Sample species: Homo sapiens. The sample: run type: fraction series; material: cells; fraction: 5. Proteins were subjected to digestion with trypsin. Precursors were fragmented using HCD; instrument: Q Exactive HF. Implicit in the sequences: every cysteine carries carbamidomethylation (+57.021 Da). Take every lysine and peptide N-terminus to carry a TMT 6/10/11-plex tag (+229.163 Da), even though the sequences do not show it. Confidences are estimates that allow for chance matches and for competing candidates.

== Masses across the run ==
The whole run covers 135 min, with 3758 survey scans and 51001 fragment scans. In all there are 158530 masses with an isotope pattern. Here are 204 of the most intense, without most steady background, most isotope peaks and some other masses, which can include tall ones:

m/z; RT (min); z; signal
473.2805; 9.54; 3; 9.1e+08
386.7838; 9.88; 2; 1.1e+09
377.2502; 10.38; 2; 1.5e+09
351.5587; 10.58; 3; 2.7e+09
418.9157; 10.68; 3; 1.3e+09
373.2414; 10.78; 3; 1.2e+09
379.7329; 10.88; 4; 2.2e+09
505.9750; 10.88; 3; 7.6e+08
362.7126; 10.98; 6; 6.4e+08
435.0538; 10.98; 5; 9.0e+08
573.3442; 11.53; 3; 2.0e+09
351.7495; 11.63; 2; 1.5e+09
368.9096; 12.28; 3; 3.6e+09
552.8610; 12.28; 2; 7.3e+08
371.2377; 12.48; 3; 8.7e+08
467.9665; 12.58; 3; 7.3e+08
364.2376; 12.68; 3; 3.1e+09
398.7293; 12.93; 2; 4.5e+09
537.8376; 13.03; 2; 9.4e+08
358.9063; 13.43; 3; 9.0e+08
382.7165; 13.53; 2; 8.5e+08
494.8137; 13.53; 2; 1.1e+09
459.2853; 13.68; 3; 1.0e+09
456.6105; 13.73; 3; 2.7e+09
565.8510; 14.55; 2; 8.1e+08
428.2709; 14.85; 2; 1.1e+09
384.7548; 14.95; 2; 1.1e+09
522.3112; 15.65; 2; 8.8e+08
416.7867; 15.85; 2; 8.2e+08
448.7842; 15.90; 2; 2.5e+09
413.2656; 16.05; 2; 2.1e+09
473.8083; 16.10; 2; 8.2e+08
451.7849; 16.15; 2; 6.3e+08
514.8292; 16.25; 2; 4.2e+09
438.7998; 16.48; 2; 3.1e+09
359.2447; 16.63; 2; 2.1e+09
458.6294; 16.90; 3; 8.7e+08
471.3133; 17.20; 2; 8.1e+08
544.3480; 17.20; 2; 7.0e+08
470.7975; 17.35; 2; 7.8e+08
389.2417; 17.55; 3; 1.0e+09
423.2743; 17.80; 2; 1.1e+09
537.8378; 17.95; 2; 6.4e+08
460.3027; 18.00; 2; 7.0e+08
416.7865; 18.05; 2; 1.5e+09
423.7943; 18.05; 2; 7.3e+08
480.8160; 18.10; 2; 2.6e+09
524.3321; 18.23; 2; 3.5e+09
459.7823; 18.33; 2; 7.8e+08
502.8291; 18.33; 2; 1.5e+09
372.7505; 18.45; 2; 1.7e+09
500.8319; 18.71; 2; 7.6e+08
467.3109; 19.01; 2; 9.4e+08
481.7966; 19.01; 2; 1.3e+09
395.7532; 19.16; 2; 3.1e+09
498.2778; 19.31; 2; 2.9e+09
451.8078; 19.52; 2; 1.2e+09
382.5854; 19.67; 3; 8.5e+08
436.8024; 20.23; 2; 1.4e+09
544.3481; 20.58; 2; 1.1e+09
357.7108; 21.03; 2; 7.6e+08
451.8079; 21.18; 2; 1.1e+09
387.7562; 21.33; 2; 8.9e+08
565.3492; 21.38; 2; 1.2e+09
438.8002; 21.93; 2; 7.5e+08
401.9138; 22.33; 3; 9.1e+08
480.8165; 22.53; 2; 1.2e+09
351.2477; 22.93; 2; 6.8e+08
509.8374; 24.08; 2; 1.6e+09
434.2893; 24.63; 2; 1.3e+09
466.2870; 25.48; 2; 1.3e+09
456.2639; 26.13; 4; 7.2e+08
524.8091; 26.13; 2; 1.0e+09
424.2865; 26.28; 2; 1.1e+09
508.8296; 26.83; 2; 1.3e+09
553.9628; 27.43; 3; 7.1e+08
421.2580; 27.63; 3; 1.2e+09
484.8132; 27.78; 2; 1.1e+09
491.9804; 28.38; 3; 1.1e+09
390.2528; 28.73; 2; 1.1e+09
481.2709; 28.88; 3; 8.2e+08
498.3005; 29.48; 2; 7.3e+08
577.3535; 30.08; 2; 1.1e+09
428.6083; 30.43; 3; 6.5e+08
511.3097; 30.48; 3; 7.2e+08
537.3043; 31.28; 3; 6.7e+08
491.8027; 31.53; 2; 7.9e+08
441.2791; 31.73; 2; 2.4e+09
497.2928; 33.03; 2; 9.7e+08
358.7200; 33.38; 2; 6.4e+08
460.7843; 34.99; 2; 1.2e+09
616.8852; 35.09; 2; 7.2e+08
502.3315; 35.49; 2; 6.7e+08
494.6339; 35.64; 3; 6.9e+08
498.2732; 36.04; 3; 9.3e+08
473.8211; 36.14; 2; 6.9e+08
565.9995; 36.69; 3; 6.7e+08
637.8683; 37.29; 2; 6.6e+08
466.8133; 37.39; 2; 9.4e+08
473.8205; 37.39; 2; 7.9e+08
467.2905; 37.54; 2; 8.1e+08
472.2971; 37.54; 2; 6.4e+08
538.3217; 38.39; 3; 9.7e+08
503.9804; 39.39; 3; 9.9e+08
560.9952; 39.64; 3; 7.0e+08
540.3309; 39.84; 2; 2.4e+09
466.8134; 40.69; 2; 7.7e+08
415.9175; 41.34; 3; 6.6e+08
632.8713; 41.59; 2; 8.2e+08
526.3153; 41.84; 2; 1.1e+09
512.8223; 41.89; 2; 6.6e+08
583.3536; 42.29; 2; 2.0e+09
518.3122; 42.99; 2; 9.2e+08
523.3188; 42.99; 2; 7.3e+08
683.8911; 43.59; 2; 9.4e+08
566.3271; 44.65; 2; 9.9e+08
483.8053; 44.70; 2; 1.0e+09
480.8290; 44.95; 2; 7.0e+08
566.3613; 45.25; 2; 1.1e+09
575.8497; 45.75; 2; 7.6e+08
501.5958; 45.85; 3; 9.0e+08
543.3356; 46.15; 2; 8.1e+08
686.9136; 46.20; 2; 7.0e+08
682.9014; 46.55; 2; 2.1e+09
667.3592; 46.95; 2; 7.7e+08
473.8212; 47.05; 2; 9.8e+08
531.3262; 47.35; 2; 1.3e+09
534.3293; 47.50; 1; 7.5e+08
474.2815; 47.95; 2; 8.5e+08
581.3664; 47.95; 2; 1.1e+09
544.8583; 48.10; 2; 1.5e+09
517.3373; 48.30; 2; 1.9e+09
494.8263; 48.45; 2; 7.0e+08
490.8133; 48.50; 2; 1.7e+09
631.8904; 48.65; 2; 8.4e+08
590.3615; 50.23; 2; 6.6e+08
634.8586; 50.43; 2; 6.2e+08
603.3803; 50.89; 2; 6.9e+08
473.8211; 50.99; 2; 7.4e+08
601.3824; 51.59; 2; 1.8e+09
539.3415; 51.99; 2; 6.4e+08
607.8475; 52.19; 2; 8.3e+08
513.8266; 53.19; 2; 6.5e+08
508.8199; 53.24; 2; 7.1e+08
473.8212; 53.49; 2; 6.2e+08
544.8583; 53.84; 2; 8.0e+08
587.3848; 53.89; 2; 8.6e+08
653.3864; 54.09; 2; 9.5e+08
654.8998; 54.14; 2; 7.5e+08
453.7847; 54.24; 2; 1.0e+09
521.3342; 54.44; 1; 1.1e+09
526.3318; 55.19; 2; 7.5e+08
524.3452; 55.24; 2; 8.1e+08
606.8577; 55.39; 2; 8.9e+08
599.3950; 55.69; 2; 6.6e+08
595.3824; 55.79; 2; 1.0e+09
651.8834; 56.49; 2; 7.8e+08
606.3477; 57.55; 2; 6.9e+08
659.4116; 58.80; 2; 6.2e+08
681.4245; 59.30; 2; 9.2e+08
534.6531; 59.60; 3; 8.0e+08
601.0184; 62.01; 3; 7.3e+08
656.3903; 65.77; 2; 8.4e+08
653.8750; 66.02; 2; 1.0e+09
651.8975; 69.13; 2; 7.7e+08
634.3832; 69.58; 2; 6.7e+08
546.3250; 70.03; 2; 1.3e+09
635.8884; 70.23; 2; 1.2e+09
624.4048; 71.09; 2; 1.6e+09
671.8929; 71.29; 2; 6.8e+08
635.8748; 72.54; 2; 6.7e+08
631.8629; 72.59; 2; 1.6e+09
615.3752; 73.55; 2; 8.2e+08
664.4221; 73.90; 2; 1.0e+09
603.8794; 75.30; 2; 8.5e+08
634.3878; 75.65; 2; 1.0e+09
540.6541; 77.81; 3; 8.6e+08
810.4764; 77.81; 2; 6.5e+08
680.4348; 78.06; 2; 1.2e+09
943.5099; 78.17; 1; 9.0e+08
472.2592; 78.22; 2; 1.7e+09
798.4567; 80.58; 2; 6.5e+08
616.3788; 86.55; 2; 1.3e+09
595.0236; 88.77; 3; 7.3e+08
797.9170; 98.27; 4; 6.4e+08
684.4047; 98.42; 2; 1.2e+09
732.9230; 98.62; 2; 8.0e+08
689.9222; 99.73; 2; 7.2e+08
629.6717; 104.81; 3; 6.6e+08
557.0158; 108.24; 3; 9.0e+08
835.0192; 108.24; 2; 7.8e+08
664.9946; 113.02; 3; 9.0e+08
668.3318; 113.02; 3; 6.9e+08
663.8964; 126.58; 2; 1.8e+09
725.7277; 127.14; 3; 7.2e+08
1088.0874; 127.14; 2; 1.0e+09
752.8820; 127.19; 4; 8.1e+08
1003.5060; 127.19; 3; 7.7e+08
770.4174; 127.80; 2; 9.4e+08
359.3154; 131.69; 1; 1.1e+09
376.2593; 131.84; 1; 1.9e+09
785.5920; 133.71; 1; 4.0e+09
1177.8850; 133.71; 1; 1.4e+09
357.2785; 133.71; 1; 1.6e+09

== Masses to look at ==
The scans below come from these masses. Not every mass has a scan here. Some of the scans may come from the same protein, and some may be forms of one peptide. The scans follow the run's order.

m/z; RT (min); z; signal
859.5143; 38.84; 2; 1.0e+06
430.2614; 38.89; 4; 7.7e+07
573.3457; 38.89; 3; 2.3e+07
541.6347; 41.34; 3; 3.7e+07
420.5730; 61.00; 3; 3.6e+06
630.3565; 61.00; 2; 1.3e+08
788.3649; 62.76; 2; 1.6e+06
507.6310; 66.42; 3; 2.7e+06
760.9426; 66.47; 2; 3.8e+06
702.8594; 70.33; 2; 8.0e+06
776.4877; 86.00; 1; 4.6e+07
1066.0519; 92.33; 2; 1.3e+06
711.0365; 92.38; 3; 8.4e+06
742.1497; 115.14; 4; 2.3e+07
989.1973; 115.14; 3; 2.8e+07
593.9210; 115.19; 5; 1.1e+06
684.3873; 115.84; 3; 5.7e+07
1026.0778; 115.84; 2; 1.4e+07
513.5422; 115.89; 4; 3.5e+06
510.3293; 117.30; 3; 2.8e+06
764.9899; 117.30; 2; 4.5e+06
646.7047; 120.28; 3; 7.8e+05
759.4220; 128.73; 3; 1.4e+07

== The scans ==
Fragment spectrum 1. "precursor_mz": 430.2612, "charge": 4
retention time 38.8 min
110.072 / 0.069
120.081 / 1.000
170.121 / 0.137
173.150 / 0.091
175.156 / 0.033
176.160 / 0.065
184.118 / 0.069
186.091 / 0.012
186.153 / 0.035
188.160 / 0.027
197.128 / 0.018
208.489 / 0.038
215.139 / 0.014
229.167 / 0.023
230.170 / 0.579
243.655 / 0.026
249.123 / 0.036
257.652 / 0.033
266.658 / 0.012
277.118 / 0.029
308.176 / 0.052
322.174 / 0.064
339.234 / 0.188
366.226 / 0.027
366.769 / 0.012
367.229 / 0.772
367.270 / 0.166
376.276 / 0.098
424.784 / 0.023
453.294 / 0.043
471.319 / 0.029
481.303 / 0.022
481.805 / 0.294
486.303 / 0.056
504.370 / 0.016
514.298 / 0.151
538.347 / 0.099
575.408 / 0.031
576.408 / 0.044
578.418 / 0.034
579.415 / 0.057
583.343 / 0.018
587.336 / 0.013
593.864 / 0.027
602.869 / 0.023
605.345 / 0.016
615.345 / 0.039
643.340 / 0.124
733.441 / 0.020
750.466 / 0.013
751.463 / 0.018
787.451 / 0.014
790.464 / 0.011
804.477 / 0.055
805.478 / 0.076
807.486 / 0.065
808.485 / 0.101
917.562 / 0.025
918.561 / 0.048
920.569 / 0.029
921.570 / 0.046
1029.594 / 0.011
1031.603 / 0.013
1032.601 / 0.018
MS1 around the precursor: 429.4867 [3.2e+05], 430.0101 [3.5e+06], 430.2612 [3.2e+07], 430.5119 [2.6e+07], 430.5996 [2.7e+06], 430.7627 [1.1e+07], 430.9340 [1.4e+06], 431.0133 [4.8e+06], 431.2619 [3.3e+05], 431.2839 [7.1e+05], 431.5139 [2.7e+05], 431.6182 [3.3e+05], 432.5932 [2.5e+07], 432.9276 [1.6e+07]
Fragment assignments: 110.072 (Imm-H), 120.081 (Imm-F), 184.118 (b1++), 230.170 (cleaved tag), 249.123 (FE-CO internal), 257.652 (b2++), 277.118 (FE internal), 322.174 (b3++), 339.234 (a1+), 367.229 (b1+), 367.270 (y2++), 376.276 (y1+), 424.784 (y3++), 453.294 (y4++), 481.805 (y5++), 486.303 (a2+), 514.298 (b2+), 538.347 (y6++), 587.336 (GGDK internal), 593.864 (y7-H2O++), 602.869 (y7++), 615.345 (a3+), 643.340 (b3+)
Assignment: HFELGGDKK 99%
Protein: Large ribosomal subunit protein eL42 (RPL36A, P83881) (or a close relative)

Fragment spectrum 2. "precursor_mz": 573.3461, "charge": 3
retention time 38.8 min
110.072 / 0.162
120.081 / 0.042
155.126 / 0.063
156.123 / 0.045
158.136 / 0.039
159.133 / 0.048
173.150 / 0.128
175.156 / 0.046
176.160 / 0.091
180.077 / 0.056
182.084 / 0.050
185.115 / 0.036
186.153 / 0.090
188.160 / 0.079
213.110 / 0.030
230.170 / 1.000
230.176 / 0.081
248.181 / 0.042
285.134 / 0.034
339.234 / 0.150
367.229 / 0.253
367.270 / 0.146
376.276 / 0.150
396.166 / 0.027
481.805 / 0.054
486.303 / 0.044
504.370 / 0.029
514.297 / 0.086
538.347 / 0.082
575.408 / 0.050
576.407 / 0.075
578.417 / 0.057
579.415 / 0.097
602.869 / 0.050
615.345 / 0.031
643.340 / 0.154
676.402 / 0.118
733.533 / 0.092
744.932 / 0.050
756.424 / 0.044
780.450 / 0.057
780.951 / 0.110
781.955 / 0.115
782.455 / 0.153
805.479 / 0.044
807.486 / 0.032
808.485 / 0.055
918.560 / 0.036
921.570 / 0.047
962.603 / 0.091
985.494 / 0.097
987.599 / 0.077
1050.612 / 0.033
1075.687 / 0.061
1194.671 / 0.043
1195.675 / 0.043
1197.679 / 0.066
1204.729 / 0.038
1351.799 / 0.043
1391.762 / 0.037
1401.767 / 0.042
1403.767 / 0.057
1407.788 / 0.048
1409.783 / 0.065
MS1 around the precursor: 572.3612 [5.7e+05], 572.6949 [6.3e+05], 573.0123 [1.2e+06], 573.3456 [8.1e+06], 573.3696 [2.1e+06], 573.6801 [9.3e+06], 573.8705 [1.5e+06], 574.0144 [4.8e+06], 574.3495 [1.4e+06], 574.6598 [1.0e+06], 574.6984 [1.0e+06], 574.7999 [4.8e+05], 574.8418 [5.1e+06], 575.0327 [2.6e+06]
The same neutral mass as scan 1, in a different charge state and at about the same time. Recurring here: that scan's b1+, b2+, b3+, y1+, y2++, y5++, y6++ and y7++.
Fragment assignments: 110.072 (Imm-H), 120.081 (Imm-F), 230.170 (cleaved tag), 339.234 (a1+), 367.229 (b1+), 367.270 (y2++), 376.276 (y1+), 481.805 (y5++), 486.303 (a2+), 514.297 (b2+), 538.347 (y6++), 602.869 (y7++), 615.345 (a3+), 643.340 (b3+), 676.402 (y8++), 733.533 (y2+), 756.424 (b4+), 962.603 (y5+), 985.494 (b7+), 1075.687 (y6+), 1204.729 (y7+), 1351.799 (y8+)
Assignment: HFELGGDKK 99%
Protein: Large ribosomal subunit protein eL42 (RPL36A, P83881) (or a close relative)

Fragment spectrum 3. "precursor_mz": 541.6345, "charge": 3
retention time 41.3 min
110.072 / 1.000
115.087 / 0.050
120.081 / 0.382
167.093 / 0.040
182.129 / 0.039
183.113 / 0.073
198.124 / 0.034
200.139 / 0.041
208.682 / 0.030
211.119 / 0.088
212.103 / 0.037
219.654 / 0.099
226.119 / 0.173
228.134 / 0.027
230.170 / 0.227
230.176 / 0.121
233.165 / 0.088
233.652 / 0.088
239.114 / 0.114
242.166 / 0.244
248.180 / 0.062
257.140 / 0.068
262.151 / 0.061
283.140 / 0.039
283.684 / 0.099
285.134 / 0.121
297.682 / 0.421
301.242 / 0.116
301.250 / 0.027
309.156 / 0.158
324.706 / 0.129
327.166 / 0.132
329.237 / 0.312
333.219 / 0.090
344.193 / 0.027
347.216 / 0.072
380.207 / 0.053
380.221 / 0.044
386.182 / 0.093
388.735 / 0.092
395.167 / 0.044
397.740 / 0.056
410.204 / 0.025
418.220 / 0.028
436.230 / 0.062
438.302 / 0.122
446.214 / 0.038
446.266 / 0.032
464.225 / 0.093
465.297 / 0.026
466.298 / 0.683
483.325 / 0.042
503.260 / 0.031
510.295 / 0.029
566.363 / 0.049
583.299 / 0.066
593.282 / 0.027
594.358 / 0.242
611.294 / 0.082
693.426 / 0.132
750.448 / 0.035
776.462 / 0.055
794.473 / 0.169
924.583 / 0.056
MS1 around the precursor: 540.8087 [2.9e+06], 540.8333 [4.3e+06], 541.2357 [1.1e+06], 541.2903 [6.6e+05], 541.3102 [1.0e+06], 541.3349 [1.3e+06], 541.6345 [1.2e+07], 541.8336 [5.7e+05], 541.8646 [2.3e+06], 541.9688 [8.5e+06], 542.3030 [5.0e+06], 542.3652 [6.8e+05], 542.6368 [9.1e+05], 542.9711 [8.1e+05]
Fragment assignments: 110.072 (Imm-H), 120.081 (Imm-F), 198.124 (PQ-CO internal), 200.139 (QV-CO internal), 211.119 (TH-CO internal), 226.119 (PQ internal), 228.134 (QV internal), 230.170 (cleaved tag), 233.652 (b2++), 239.114 (TH internal), 257.140 (HF-CO internal), 285.134 (HF internal), 297.682 (b3++), 301.242 (a1+), 309.156 (TPQ-H2O internal), 327.166 (TPQ internal), 329.237 (b1+), 347.216 (b4++), 386.182 (THF internal), 388.735 (b5-H2O++), 397.740 (b5++), 438.302 (a2+), 446.266 (b6++), 464.225 (PQTH internal), 466.298 (b2+), 503.260 (y4+), 510.295 (b7++), 566.363 (a3+), 594.358 (b3+), 611.294 (PQTHF internal), 693.426 (b4+), 776.462 (b5-H2O+), 794.473 (b5+)
Assignment: VHQVTPQTHFIS 99%
Protein: PITH domain-containing protein 1 (PITHD1, Q9GZP4)

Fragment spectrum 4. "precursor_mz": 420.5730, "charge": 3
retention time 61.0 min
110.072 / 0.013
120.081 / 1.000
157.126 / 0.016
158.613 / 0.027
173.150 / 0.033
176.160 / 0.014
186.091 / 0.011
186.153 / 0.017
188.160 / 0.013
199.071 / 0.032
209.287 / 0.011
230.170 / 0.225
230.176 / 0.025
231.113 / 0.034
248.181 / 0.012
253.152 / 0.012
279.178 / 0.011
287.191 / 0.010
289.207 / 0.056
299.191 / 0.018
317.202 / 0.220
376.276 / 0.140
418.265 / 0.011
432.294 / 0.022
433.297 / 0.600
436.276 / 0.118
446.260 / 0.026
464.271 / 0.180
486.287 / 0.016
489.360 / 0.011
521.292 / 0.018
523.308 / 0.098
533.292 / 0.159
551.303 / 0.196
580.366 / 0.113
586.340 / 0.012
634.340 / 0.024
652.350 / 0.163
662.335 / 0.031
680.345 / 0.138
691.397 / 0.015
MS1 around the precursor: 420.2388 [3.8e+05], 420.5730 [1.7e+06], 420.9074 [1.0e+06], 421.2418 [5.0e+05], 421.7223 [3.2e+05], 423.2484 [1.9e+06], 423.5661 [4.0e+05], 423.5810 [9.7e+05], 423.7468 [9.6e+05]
Fragment assignments: 120.081 (Imm-F), 230.170 (cleaved tag), 289.207 (a1+), 317.202 (b1+), 376.276 (y1+), 433.297 (y2+), 436.276 (a2+), 446.260 (b2-H2O+), 464.271 (b2+), 523.308 (a3+), 533.292 (b3-H2O+), 551.303 (b3+), 580.366 (y3+), 652.350 (a4+), 662.335 (b4-H2O+), 680.345 (b4+), 691.397 (y4-H2O+)
Assignment: SFSEFGK 99%
Protein: Heterogeneous nuclear ribonucleoprotein R (HNRNPR, O43390)

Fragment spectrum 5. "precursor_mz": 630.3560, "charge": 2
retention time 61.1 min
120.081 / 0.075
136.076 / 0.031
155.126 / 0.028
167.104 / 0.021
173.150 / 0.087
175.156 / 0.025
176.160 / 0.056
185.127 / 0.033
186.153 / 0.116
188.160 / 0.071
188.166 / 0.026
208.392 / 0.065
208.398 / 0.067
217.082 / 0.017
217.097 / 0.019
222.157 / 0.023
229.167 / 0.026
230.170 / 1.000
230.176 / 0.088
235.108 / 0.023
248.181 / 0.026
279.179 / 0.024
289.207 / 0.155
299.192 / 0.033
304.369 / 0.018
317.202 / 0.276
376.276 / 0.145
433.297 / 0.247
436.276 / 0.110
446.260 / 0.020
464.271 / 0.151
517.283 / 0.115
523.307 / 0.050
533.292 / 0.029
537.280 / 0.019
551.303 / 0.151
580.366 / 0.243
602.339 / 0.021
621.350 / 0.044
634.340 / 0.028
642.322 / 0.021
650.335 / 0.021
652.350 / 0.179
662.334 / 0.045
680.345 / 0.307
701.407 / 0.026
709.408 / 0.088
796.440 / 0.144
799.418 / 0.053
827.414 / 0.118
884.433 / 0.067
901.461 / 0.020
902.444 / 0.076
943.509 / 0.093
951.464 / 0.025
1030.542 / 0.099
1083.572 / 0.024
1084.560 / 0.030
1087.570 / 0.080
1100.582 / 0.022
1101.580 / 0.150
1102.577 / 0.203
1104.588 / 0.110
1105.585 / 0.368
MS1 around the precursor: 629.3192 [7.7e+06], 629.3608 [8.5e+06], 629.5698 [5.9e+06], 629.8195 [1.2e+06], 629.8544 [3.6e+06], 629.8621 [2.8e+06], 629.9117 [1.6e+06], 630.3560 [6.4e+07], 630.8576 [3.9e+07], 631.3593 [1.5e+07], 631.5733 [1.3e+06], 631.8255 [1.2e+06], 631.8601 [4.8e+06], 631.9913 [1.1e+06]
Same neutral mass as scan 4, at another charge and at about the same time. Shared peaks include that scan's b1+, b2+, b3+, b4+, y1+, y2+ and y3+.
Fragment assignments: 120.081 (Imm-F), 217.082 (SE internal), 217.097 (FS-H2O internal), 230.170 (cleaved tag), 235.108 (FS internal), 289.207 (a1+), 317.202 (b1+), 376.276 (y1+), 433.297 (y2+), 436.276 (a2+), 446.260 (b2-H2O+), 464.271 (b2+), 523.307 (a3+), 533.292 (b3-H2O+), 551.303 (b3+), 580.366 (y3+), 621.350 (precursor-H2O++), 652.350 (a4+), 662.334 (b4-H2O+), 680.345 (b4+), 709.408 (y4+), 796.440 (y5+), 799.418 (a5+), 827.414 (b5+), 884.433 (b6+), 943.509 (y6+)
Assignment: SFSEFGK 99%
Protein: Heterogeneous nuclear ribonucleoprotein R (HNRNPR, O43390)

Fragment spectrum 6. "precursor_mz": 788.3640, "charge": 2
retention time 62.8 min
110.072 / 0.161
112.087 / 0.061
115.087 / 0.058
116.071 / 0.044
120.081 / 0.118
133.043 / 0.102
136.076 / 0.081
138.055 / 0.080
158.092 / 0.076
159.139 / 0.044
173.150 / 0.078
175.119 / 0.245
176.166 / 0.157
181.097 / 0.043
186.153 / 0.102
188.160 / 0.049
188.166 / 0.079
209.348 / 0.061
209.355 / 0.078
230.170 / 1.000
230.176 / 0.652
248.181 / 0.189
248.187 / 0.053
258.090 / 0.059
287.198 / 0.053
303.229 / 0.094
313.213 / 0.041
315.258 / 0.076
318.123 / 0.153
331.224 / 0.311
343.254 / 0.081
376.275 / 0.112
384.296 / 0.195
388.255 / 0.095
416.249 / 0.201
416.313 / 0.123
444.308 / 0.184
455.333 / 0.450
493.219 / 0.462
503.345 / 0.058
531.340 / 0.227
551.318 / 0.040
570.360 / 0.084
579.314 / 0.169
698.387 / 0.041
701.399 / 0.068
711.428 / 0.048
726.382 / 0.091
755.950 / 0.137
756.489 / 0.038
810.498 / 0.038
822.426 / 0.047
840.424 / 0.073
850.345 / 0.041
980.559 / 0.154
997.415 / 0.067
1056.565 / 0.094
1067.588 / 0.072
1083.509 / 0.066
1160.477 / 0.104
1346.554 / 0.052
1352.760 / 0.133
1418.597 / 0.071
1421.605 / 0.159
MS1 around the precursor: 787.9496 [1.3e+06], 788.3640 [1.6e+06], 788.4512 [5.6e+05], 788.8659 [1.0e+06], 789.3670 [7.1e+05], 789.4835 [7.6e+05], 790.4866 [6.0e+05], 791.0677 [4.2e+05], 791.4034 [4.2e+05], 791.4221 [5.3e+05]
Fragment assignments: 112.087 (Imm-R-NH3), 120.081 (Imm-F), 133.043 (Imm-C(cam)), 136.076 (Imm-Y), 158.092 (y1-NH3+), 175.119 (y1+), 230.170 (cleaved tag), 318.123 (y2-NH3+), 388.255 (a1+), 416.249 (b1+), 493.219 (y4+), 551.318 (a2+), 579.314 (b2+), 698.387 (a3+), 726.382 (b3+), 840.424 (b4+), 850.345 (y7+), 997.415 (y8+), 1083.509 (b6+), 1160.477 (y9+)
Assignment: WYFNQDSACR 99%
Protein: HAUS augmin-like complex subunit 8 (HAUS8, Q9BT25)

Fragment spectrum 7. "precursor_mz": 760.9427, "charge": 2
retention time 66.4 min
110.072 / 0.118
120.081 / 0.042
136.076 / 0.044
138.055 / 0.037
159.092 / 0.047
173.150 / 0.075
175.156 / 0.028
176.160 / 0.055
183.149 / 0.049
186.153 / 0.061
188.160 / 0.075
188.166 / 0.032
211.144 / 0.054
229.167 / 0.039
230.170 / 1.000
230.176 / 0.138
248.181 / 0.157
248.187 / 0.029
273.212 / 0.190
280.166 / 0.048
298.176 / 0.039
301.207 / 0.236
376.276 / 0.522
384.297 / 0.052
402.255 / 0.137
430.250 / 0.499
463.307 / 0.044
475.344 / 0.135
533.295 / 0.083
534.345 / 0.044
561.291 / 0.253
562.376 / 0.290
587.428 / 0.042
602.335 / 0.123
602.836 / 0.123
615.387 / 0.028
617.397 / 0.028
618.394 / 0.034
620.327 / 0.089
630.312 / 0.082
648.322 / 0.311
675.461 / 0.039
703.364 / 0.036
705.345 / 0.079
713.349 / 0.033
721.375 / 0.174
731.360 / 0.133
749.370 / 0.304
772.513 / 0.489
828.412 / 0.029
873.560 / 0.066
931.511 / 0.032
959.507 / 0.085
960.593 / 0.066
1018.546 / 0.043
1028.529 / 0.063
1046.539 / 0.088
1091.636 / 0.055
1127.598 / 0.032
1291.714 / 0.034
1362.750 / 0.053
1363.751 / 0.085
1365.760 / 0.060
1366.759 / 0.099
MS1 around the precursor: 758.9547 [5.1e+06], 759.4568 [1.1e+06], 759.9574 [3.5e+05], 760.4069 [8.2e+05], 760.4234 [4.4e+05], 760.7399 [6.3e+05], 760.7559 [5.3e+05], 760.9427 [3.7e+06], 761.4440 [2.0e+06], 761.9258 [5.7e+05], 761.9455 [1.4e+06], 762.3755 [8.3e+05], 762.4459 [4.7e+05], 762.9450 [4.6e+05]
Fragment assignments: 183.149 (PL-CO internal), 211.144 (PL internal), 230.170 (cleaved tag), 273.212 (a1+), 280.166 (PLS-H2O internal), 298.176 (PLS internal), 301.207 (b1+), 376.276 (y1+), 402.255 (a2+), 430.250 (b2+), 475.344 (y2+), 533.295 (a3+), 561.291 (b3+), 562.376 (y3+), 620.327 (a4+), 630.312 (b4-H2O+), 648.322 (b4+), 675.461 (y4+), 721.375 (a5+), 731.360 (b5-H2O+), 749.370 (b5+), 772.513 (y5+), 828.412 (b6-H2O+), 873.560 (y6+), 931.511 (a7+), 959.507 (b7+), 960.593 (y7+), 1018.546 (a8+), 1028.529 (b8-H2O+), 1046.539 (b8+), 1091.636 (y8+), 1127.598 (b9-H2O+)
Assignment: AEMSTPLSVK 99%
Protein: Receptor-interacting serine/threonine-protein kinase 1 (RIPK1, Q13546)

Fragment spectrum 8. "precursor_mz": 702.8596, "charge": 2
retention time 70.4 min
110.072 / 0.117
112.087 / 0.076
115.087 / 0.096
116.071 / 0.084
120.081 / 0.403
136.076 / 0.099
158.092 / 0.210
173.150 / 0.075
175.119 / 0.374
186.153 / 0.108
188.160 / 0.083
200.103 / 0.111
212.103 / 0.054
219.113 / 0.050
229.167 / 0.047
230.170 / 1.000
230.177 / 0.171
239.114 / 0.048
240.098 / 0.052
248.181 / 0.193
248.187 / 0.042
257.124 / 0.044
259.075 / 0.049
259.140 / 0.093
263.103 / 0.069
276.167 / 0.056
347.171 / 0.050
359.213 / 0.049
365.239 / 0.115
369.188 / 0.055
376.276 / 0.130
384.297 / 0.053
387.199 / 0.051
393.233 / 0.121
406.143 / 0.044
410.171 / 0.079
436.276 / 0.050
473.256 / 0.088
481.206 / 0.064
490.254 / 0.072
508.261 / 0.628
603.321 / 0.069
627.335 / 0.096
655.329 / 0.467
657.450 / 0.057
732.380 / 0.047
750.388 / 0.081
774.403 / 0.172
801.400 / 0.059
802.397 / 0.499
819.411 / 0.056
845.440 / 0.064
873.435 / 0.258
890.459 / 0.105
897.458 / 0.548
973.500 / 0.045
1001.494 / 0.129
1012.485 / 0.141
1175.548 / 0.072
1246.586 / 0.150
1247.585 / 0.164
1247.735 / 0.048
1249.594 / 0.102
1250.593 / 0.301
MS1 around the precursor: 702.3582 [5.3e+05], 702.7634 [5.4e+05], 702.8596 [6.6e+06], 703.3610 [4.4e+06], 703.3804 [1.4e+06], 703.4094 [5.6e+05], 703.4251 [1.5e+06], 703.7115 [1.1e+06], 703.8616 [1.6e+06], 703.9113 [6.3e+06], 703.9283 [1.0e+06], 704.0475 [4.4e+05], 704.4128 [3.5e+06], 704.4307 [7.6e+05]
Fragment assignments: 112.087 (Imm-R-NH3), 120.081 (Imm-F), 136.076 (Imm-Y), 158.092 (y1-NH3+), 175.119 (y1+), 200.103 (AQ internal), 219.113 (FA internal), 230.170 (cleaved tag), 257.124 (QQ internal), 259.140 (y2-NH3+), 263.103 (DF internal), 276.167 (y2+), 347.171 (FAQ internal), 365.239 (a1+), 387.199 (y3-NH3+), 393.233 (b1+), 410.171 (DFF internal), 481.206 (DFFA internal), 490.254 (b2-H2O+), 508.261 (b2+), 603.321 (y5+), 627.335 (a3+), 655.329 (b3+), 732.380 (y6-H2O+), 750.388 (y6+), 774.403 (a4+), 802.397 (b4+), 845.440 (a5+), 873.435 (b5+), 897.458 (y7+), 973.500 (a6+), 1001.494 (b6+), 1012.485 (y8+)
Assignment: YDFFAQQTR 99%
Protein: Mesoderm induction early response protein 1 (MIER1, Q8N108)

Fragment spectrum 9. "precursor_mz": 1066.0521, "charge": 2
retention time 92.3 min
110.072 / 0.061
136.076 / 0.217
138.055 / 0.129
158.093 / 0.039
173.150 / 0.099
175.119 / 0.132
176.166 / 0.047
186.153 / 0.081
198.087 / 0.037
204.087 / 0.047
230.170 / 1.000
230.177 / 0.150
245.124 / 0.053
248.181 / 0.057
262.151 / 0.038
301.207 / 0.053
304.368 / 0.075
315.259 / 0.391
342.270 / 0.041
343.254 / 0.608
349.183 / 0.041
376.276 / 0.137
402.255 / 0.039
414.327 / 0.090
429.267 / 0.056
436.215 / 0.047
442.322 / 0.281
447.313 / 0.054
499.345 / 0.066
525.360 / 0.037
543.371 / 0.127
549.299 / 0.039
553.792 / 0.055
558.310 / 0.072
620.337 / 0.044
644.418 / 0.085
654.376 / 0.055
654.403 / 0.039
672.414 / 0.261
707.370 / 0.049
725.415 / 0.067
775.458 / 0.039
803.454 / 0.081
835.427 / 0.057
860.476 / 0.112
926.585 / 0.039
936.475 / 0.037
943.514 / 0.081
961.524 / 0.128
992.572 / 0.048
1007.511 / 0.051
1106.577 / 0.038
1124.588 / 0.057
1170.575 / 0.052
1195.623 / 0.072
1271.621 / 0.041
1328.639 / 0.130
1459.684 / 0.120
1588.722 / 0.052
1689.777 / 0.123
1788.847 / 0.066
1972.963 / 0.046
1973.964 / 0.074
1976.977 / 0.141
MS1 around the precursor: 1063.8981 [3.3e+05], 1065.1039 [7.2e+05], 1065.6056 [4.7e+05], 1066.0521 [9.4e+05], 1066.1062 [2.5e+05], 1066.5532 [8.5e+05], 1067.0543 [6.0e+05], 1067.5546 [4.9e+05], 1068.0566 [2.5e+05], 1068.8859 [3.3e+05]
Fragment assignments: 136.076 (Imm-Y), 158.093 (y1-NH3+), 175.119 (y1+), 230.170 (cleaved tag), 245.124 (y2-NH3+), 262.151 (y2+), 315.259 (a1+), 343.254 (b1+), 349.183 (y3+), 414.327 (a2+), 436.215 (y4+), 442.322 (b2+), 525.360 (b3-H2O+), 543.371 (b3+), 549.299 (y5+), 620.337 (y6+), 644.418 (a4+), 654.403 (b4-H2O+), 672.414 (b4+), 707.370 (y7+), 775.458 (a5+), 803.454 (b5+), 835.427 (y8+), 860.476 (b6+), 936.475 (y9+), 943.514 (b7-H2O+), 961.524 (b7+), 1007.511 (y10+), 1106.577 (b8-H2O+), 1124.588 (b8+), 1170.575 (y11+), 1195.623 (b9+), 1271.621 (y12+), 1328.639 (y13+), 1459.684 (y14+), 1588.722 (y15+), 1689.777 (y16+), 1788.847 (y17+)
Assignment: LVTEMGTYATQSALSSSR 99%
Protein: Coatomer subunit beta (COPB1, P53618)

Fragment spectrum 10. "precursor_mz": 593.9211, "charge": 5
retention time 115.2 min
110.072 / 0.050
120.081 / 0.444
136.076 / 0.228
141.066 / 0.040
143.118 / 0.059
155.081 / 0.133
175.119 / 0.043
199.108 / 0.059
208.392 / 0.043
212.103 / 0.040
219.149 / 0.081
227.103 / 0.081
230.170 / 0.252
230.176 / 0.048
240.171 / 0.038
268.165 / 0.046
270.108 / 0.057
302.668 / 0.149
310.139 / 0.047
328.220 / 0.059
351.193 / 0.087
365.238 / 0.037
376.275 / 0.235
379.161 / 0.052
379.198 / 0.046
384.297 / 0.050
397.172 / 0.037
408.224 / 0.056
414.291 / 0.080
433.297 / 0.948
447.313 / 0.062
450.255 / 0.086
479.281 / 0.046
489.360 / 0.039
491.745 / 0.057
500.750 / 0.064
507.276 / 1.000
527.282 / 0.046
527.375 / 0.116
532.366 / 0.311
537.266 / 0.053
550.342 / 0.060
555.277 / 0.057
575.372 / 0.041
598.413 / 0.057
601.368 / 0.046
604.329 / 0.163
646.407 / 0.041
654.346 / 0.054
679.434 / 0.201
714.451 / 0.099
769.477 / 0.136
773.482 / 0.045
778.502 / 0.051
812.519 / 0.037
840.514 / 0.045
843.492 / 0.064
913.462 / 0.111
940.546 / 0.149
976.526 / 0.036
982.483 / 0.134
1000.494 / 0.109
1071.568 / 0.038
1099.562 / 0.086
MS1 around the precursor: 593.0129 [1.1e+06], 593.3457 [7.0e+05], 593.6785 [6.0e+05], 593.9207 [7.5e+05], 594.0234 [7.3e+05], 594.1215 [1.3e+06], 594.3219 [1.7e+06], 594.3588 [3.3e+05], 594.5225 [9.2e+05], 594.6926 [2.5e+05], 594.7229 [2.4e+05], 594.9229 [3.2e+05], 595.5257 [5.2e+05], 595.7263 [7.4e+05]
Fragment assignments: 120.081 (Imm-F), 136.076 (Imm-Y), 155.081 (GP internal), 212.103 (GGP internal), 230.170 (cleaved tag), 268.165 (PGI internal), 310.139 (PPD internal), 365.238 (a1+), 376.275 (y1+), 397.172 (PPDS internal), 433.297 (y2+), 450.255 (b2+), 479.281 (a3+), 507.276 (b3+), 532.366 (y3+), 555.277 (PGIGTE internal), 604.329 (b4+), 679.434 (y4+), 778.502 (y5+), 913.462 (b7+), 982.483 (b8-H2O+), 1000.494 (b8+), 1071.568 (a9+), 1099.562 (b9+)
Assignment: YGGPPPDSVYSGVQPGIGTEVFVGK 90%
Protein: Heterogeneous nuclear ribonucleoprotein R (HNRNPR, O43390)
Probably co-isolated: ALIAGGGAPEIELALR/3 at m/z 594.02, with 175.119 (y1+), 414.291 (b2+), 527.375 (b3+), 598.413 (b4+), 601.368 (y5+), 714.451 (y6+), 769.477 (b7+), 840.514 (b8+), 843.492 (y7+), 940.546 (y8+)

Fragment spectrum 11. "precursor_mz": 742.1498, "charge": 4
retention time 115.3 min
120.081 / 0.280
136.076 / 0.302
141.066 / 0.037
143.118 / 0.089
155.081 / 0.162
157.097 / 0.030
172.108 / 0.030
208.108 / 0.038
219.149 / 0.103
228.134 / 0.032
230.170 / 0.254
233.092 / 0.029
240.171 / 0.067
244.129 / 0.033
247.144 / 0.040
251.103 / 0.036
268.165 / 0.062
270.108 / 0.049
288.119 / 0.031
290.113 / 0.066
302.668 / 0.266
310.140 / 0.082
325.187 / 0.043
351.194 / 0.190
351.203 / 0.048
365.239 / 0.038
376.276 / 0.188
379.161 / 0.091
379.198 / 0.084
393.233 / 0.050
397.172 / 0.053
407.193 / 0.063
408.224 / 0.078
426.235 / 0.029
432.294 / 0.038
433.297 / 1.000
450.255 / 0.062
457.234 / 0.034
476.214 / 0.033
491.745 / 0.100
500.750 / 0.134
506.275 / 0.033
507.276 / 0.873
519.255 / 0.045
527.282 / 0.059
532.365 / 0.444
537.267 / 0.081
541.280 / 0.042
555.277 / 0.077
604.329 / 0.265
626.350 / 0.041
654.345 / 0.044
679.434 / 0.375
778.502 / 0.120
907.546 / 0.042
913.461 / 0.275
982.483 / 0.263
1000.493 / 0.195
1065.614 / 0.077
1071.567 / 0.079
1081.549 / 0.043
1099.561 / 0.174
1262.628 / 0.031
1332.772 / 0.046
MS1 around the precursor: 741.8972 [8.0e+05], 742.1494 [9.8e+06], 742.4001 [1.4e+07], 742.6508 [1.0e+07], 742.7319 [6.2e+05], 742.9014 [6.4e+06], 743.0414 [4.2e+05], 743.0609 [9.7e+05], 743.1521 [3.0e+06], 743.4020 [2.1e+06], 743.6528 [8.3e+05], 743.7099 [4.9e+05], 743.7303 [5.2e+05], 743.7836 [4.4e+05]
The same neutral mass as scan 10, at another charge and at about the same time. Shared peaks include scan 10's b7+, b8+, b9+, y1+, y2+, y3+, y4+ and y5+.
Fragment assignments: 120.081 (Imm-F), 136.076 (Imm-Y), 155.081 (GP internal), 157.097 (GV internal), 219.149 (VF-CO internal), 228.134 (VQ internal), 230.170 (cleaved tag), 233.092 (YS-H2O internal), 244.129 (SGV internal), 247.144 (VF internal), 251.103 (YS internal), 268.165 (PGI internal), 270.108 (GTE-H2O internal), 288.119 (GTE internal), 310.140 (PPD internal), 325.187 (VQP internal), 365.239 (a1+), 376.276 (y1+), 393.233 (b1+), 397.172 (PPDS internal), 407.193 (PPPD internal), 426.235 (PGIGT internal), 433.297 (y2+), 450.255 (b2+), 507.276 (b3+), 532.365 (y3+), 555.277 (PGIGTE internal), 604.329 (b4+), 679.434 (y4+), 778.502 (y5+), 907.546 (y6+), 913.461 (b7+), 982.483 (b8-H2O+), 1000.493 (b8+), 1065.614 (y8+), 1071.567 (a9+), 1081.549 (b9-H2O+), 1099.561 (b9+), 1262.628 (b10+), 1332.772 (y11+)
Assignment: YGGPPPDSVYSGVQPGIGTEVFVGK 99%
Protein: Heterogeneous nuclear ribonucleoprotein R (HNRNPR, O43390)

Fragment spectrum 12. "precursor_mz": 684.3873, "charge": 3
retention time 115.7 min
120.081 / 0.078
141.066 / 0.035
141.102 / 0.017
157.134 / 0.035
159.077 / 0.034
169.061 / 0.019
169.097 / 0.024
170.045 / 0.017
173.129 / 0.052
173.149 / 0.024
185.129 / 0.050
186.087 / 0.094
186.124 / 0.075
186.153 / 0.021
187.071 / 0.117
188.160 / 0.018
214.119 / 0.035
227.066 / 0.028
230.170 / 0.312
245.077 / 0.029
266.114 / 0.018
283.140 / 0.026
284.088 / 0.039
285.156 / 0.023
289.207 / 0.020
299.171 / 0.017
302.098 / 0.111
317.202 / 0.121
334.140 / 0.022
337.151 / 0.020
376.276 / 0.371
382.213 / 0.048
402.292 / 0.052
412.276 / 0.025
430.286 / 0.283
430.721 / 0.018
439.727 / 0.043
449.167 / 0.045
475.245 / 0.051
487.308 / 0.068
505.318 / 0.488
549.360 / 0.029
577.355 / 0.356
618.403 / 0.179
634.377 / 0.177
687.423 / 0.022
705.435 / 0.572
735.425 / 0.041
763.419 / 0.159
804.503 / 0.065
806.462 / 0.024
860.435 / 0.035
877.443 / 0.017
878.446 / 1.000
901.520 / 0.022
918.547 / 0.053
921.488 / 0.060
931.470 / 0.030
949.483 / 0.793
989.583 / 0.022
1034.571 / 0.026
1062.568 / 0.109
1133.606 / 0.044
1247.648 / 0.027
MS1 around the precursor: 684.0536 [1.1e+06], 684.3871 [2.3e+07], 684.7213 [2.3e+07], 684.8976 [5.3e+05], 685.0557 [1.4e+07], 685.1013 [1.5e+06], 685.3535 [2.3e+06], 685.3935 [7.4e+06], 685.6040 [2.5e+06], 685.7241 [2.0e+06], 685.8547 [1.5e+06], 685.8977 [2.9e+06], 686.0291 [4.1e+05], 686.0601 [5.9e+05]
Fragment assignments: 120.081 (Imm-F), 157.134 (AL-CO internal), 159.077 (GE-CO internal), 169.061 (GE-H2O internal), 185.129 (AL internal), 186.087 (AN internal), 186.124 (NV-CO internal), 187.071 (GE internal), 214.119 (NV internal), 227.066 (ED-H2O internal), 230.170 (cleaved tag), 245.077 (ED internal), 284.088 (GED-H2O internal), 285.156 (ANV internal), 289.207 (a1+), 299.171 (LAN internal), 302.098 (GED internal), 317.202 (b1+), 334.140 (FGE internal), 376.276 (y1+), 402.292 (a2+), 412.276 (b2-H2O+), 430.286 (b2+), 449.167 (FGED internal), 487.308 (y2-H2O+), 505.318 (y2+), 549.360 (a3+), 577.355 (b3+), 618.403 (y3+), 634.377 (b4+), 687.423 (y4-H2O+), 705.435 (y4+), 735.425 (a5+), 763.419 (b5+), 804.503 (y5+), 860.435 (b6-H2O+), 878.446 (b6+), 901.520 (y6-NH3+), 918.547 (y6+), 921.488 (a7+), 931.470 (b7-H2O+), 949.483 (b7+), 989.583 (y7+), 1034.571 (a8+), 1062.568 (b8+), 1133.606 (b9+), 1247.648 (b10+)
Assignment: SIFGEDALANVSIEK 99%
Protein: Coatomer subunit beta (COPB1, P53618)

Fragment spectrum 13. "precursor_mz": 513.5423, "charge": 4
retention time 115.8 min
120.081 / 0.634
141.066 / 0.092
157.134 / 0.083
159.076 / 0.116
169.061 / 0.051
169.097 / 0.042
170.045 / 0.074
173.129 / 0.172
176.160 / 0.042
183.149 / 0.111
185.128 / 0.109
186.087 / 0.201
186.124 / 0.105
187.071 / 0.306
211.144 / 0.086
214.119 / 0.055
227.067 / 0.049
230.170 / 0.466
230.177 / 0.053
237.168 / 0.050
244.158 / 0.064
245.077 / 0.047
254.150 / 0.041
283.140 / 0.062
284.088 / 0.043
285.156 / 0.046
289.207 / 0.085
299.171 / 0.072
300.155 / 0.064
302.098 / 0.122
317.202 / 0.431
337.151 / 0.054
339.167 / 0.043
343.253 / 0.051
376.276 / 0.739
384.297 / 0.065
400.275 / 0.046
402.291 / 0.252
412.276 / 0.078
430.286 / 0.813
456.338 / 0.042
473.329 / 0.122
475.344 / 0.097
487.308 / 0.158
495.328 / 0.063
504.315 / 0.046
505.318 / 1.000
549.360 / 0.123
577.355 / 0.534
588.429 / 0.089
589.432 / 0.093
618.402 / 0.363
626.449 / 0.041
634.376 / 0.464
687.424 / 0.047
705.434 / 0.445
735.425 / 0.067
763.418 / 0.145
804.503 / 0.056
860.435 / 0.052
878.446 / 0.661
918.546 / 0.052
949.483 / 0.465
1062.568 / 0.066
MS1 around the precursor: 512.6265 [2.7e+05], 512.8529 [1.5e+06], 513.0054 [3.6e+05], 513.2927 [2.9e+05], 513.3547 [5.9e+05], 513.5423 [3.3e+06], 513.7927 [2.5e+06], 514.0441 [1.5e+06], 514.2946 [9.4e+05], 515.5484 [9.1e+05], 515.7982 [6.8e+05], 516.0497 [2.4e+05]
The same neutral mass as scan 12, at another charge and at about the same time. Shared peaks include scan 12's b7+, b8+, y1+, y2+, y3+, y4+, y5+ and y6+.
Fragment assignments: 120.081 (Imm-F), 157.134 (AL-CO internal), 159.076 (GE-CO internal), 169.061 (GE-H2O internal), 185.128 (AL internal), 186.087 (AN internal), 186.124 (NV-CO internal), 187.071 (GE internal), 214.119 (NV internal), 227.067 (ED-H2O internal), 230.170 (cleaved tag), 244.158 (y2-H2O++), 245.077 (ED internal), 284.088 (GED-H2O internal), 285.156 (ANV internal), 289.207 (a1+), 299.171 (LAN internal), 300.155 (DAL internal), 302.098 (GED internal), 317.202 (b1+), 376.276 (y1+), 402.291 (a2+), 412.276 (b2-H2O+), 430.286 (b2+), 487.308 (y2-H2O+), 505.318 (y2+), 549.360 (a3+), 577.355 (b3+), 618.402 (y3+), 634.376 (b4+), 687.424 (y4-H2O+), 705.434 (y4+), 735.425 (a5+), 763.418 (b5+), 804.503 (y5+), 860.435 (b6-H2O+), 878.446 (b6+), 918.546 (y6+), 949.483 (b7+), 1062.568 (b8+)
Assignment: SIFGEDALANVSIEK 99%
Protein: Coatomer subunit beta (COPB1, P53618)

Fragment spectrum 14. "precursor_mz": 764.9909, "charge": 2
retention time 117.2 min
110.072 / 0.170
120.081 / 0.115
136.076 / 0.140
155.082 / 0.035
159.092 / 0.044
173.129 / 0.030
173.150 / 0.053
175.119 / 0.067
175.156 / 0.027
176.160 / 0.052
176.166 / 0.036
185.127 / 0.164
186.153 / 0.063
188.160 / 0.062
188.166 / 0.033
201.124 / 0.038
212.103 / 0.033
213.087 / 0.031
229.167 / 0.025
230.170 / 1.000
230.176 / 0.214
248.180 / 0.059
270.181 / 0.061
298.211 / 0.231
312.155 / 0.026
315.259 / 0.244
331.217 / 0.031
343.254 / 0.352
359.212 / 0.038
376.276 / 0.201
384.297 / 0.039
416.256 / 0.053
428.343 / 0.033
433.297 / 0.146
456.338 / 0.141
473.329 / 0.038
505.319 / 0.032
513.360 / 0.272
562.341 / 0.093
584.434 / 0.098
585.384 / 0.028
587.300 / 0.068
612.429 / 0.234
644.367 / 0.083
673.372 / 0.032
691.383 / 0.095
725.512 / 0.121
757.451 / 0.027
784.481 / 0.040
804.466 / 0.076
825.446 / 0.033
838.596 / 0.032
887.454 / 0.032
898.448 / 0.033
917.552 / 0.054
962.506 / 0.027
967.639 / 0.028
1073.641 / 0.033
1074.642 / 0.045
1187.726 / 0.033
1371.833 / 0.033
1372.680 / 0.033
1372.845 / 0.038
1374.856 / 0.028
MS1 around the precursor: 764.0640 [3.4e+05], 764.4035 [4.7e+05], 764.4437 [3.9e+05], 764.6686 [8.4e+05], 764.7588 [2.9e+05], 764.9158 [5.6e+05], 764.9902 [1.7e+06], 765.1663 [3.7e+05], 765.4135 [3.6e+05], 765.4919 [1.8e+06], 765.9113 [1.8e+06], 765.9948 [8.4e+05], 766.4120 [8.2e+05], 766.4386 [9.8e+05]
Fragment assignments: 230.170 (cleaved tag), 270.181 (LGV internal), 315.259 (a1+), 343.254 (b1+), 376.276 (y1+), 428.343 (a2+), 433.297 (y2+), 456.338 (b2+), 513.360 (b3+), 562.341 (y3+), 584.434 (a4+), 612.429 (b4+), 673.372 (y4-H2O+), 691.383 (y4+), 725.512 (b5+), 804.466 (y5+), 838.596 (b6+), 917.552 (y6+), 967.639 (b7+), 1073.641 (y8+)
Assignment: LLGVIIEEGK 99%
Protein: Receptor-interacting serine/threonine-protein kinase 1 (RIPK1, Q13546)

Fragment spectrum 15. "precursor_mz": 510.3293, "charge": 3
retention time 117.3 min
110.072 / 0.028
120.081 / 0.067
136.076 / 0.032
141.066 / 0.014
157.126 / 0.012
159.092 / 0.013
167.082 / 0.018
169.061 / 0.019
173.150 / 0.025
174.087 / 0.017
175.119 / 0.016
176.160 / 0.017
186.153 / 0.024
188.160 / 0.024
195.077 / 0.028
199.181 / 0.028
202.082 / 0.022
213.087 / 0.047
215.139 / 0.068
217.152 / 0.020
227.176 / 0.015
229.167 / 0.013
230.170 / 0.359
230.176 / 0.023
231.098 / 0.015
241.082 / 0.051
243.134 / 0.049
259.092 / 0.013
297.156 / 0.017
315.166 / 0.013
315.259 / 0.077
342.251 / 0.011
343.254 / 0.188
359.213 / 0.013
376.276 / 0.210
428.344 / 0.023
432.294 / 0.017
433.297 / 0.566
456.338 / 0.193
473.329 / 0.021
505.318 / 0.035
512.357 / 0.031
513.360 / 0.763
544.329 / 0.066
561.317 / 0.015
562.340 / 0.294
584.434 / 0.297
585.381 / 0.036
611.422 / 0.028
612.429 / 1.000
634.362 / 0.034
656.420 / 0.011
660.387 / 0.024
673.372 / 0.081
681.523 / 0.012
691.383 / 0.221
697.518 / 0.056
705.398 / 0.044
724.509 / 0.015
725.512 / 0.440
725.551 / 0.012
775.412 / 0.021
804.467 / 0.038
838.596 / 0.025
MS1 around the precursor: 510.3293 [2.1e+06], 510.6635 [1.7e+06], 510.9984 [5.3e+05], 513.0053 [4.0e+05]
The same neutral mass as scan 14, at another charge and at about the same time. Recurring here: scan 14's b4+, b5+, b6+, y1+, y2+, y3+, y4+ and y5+.
Fragment assignments: 199.181 (II-CO internal), 215.139 (IE-CO internal), 217.152 (y2++), 227.176 (II internal), 230.170 (cleaved tag), 231.098 (EE-CO internal), 241.082 (EE-H2O internal), 243.134 (IE internal), 259.092 (EE internal), 315.259 (a1+), 343.254 (b1+), 376.276 (y1+), 428.344 (a2+), 433.297 (y2+), 456.338 (b2+), 513.360 (b3+), 544.329 (y3-H2O+), 562.340 (y3+), 584.434 (a4+), 612.429 (b4+), 673.372 (y4-H2O+), 691.383 (y4+), 697.518 (a5+), 725.512 (b5+), 804.467 (y5+), 838.596 (b6+)
Assignment: LLGVIIEEGK 99%
Protein: Receptor-interacting serine/threonine-protein kinase 1 (RIPK1, Q13546)

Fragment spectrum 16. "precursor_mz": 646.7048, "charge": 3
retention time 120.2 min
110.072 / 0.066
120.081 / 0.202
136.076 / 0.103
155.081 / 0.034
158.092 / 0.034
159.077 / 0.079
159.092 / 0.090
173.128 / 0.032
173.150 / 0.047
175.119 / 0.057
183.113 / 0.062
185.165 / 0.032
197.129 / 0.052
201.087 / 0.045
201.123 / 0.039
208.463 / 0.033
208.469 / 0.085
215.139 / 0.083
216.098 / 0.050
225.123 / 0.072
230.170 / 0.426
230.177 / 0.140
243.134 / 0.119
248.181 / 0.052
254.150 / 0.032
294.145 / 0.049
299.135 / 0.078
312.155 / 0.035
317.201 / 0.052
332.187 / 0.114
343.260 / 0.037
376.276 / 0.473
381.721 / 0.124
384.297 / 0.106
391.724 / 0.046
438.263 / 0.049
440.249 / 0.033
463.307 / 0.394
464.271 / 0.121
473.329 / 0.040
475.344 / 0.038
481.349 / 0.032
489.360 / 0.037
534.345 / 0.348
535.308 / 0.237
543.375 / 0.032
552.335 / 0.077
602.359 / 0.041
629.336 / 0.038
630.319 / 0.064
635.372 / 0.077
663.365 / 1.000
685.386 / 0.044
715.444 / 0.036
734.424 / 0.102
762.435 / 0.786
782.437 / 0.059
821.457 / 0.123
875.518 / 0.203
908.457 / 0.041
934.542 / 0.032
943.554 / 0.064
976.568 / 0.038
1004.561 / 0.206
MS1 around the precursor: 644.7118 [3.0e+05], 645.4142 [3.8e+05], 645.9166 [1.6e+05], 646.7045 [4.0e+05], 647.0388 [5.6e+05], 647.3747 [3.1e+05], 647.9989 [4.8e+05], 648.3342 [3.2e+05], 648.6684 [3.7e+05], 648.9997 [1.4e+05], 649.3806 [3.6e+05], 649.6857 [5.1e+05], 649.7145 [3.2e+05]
Fragment assignments: 120.081 (Imm-F), 159.077 (SA internal), 173.128 (LS-CO internal), 183.113 (LS-H2O internal), 201.087 (AE internal), 201.123 (LS internal), 215.139 (LE-CO internal), 225.123 (LE-H2O internal), 230.170 (cleaved tag), 243.134 (LE internal), 317.201 (b1+), 376.276 (y1+), 463.307 (y2+), 464.271 (b2+), 534.345 (y3+), 535.308 (b3+), 635.372 (a4+), 663.365 (b4+), 734.424 (y5+), 762.435 (b5+), 821.457 (y6+), 875.518 (b6+), 934.542 (y7+), 976.568 (a7+), 1004.561 (b7+)
Assignment: SFAQVLELSAEASK 99%
Protein: HAUS augmin-like complex subunit 8 (HAUS8, Q9BT25)

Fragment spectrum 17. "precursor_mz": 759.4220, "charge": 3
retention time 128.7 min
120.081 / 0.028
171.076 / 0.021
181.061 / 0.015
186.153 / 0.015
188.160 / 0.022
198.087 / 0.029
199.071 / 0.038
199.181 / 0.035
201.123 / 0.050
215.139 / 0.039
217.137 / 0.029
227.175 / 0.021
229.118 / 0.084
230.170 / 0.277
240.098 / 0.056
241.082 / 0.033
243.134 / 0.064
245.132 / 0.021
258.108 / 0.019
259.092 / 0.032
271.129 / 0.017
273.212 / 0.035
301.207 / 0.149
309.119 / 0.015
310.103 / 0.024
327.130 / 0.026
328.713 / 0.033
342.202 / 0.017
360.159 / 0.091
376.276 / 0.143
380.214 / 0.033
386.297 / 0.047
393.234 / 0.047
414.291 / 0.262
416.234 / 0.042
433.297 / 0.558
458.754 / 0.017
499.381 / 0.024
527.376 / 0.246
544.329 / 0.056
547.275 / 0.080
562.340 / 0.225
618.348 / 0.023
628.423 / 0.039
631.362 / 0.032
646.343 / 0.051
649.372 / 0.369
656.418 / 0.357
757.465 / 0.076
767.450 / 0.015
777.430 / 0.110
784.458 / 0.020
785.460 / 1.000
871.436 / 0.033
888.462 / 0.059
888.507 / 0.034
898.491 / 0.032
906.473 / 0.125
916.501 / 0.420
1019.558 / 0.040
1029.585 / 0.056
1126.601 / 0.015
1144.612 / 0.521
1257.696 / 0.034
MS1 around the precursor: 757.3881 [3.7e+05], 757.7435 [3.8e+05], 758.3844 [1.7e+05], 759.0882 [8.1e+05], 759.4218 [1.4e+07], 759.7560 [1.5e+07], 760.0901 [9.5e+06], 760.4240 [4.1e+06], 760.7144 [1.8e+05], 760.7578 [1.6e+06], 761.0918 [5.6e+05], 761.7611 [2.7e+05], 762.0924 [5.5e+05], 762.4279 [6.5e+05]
Fragment assignments: 199.181 (II-CO internal), 201.123 (LD-CO internal), 215.139 (IE-CO internal), 217.137 (ML-CO internal), 227.175 (II internal), 229.118 (LD internal), 230.170 (cleaved tag), 240.098 (EQ-H2O internal), 241.082 (EE-H2O internal), 243.134 (IE internal), 245.132 (ML internal), 258.108 (EQ internal), 259.092 (EE internal), 273.212 (a1+), 301.207 (b1+), 342.202 (LDL internal), 360.159 (MLD internal), 376.276 (y1+), 380.214 (y5-H2O++), 386.297 (a2+), 414.291 (b2+), 433.297 (y2+), 499.381 (a3+), 527.376 (b3+), 544.329 (y3-H2O+), 562.340 (y3+), 628.423 (a4+), 631.362 (y4-H2O+), 649.372 (y4+), 656.418 (b4+), 757.465 (a5+), 767.450 (b5-H2O+), 777.430 (y5+), 785.460 (b5+), 888.462 (y6-H2O+), 888.507 (a6+), 898.491 (b6-H2O+), 906.473 (y6+), 916.501 (b6+), 1019.558 (y7+), 1029.585 (b7+), 1126.601 (b8-H2O+), 1144.612 (b8+), 1257.696 (b9+)
Assignment: AIIEEMLDLLEQSEGK 99%
Protein: Pyroglutamyl-peptidase 1 (PGPEP1, Q9NXJ5)

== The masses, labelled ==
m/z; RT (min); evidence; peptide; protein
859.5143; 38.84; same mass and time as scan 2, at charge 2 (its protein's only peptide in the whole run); HFELGGDKK; RPL36A (or a close relative) (rests on one peptide)
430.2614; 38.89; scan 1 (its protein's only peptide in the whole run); HFELGGDKK; RPL36A (or a close relative) (rests on one peptide)
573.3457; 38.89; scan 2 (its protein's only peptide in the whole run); HFELGGDKK; RPL36A (or a close relative) (rests on one peptide)
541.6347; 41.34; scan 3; VHQVTPQTHFIS; PITHD1
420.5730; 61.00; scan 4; SFSEFGK; HNRNPR
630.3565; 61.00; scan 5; SFSEFGK; HNRNPR
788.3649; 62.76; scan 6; WYFNQDSACR; HAUS8
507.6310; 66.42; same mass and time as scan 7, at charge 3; AEMSTPLSVK; RIPK1
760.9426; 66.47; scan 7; AEMSTPLSVK; RIPK1
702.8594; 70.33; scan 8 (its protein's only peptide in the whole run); YDFFAQQTR; MIER1 (rests on one peptide)
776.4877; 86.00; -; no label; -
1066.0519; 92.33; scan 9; LVTEMGTYATQSALSSSR; COPB1
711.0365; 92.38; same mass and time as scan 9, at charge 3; LVTEMGTYATQSALSSSR; COPB1
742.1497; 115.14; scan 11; YGGPPPDSVYSGVQPGIGTEVFVGK; HNRNPR
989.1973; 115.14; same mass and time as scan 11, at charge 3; YGGPPPDSVYSGVQPGIGTEVFVGK; HNRNPR
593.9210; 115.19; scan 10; YGGPPPDSVYSGVQPGIGTEVFVGK; HNRNPR
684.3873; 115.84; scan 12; SIFGEDALANVSIEK; COPB1
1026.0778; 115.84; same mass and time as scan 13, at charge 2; SIFGEDALANVSIEK; COPB1
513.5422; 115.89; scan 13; SIFGEDALANVSIEK; COPB1
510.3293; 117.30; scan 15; LLGVIIEEGK; RIPK1
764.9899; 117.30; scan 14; LLGVIIEEGK; RIPK1
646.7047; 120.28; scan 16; SFAQVLELSAEASK; HAUS8
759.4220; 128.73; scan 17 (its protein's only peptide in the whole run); AIIEEMLDLLEQSEGK; PGPEP1 (rests on one peptide)

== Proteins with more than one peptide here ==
- Scans 4, 5, 10 and 11: 2 peptides of Heterogeneous nuclear ribonucleoprotein R (HNRNPR, O43390). These scans cover residues 147-171 and 360-366 of its 633 residues.
- Scans 6 and 16: 2 peptides of HAUS augmin-like complex subunit 8 (HAUS8, Q9BT25). These scans cover residues 311-324 and 346-355 of its 410 residues.
- Scans 7, 14 and 15: 2 peptides of Receptor-interacting serine/threonine-protein kinase 1 (RIPK1, Q13546). These scans cover residues 78-87 and 106-115 of its 671 residues.
- Scans 9, 12 and 13: 2 peptides of Coatomer subunit beta (COPB1, P53618). These scans cover residues 514-531 and 899-913 of its 953 residues.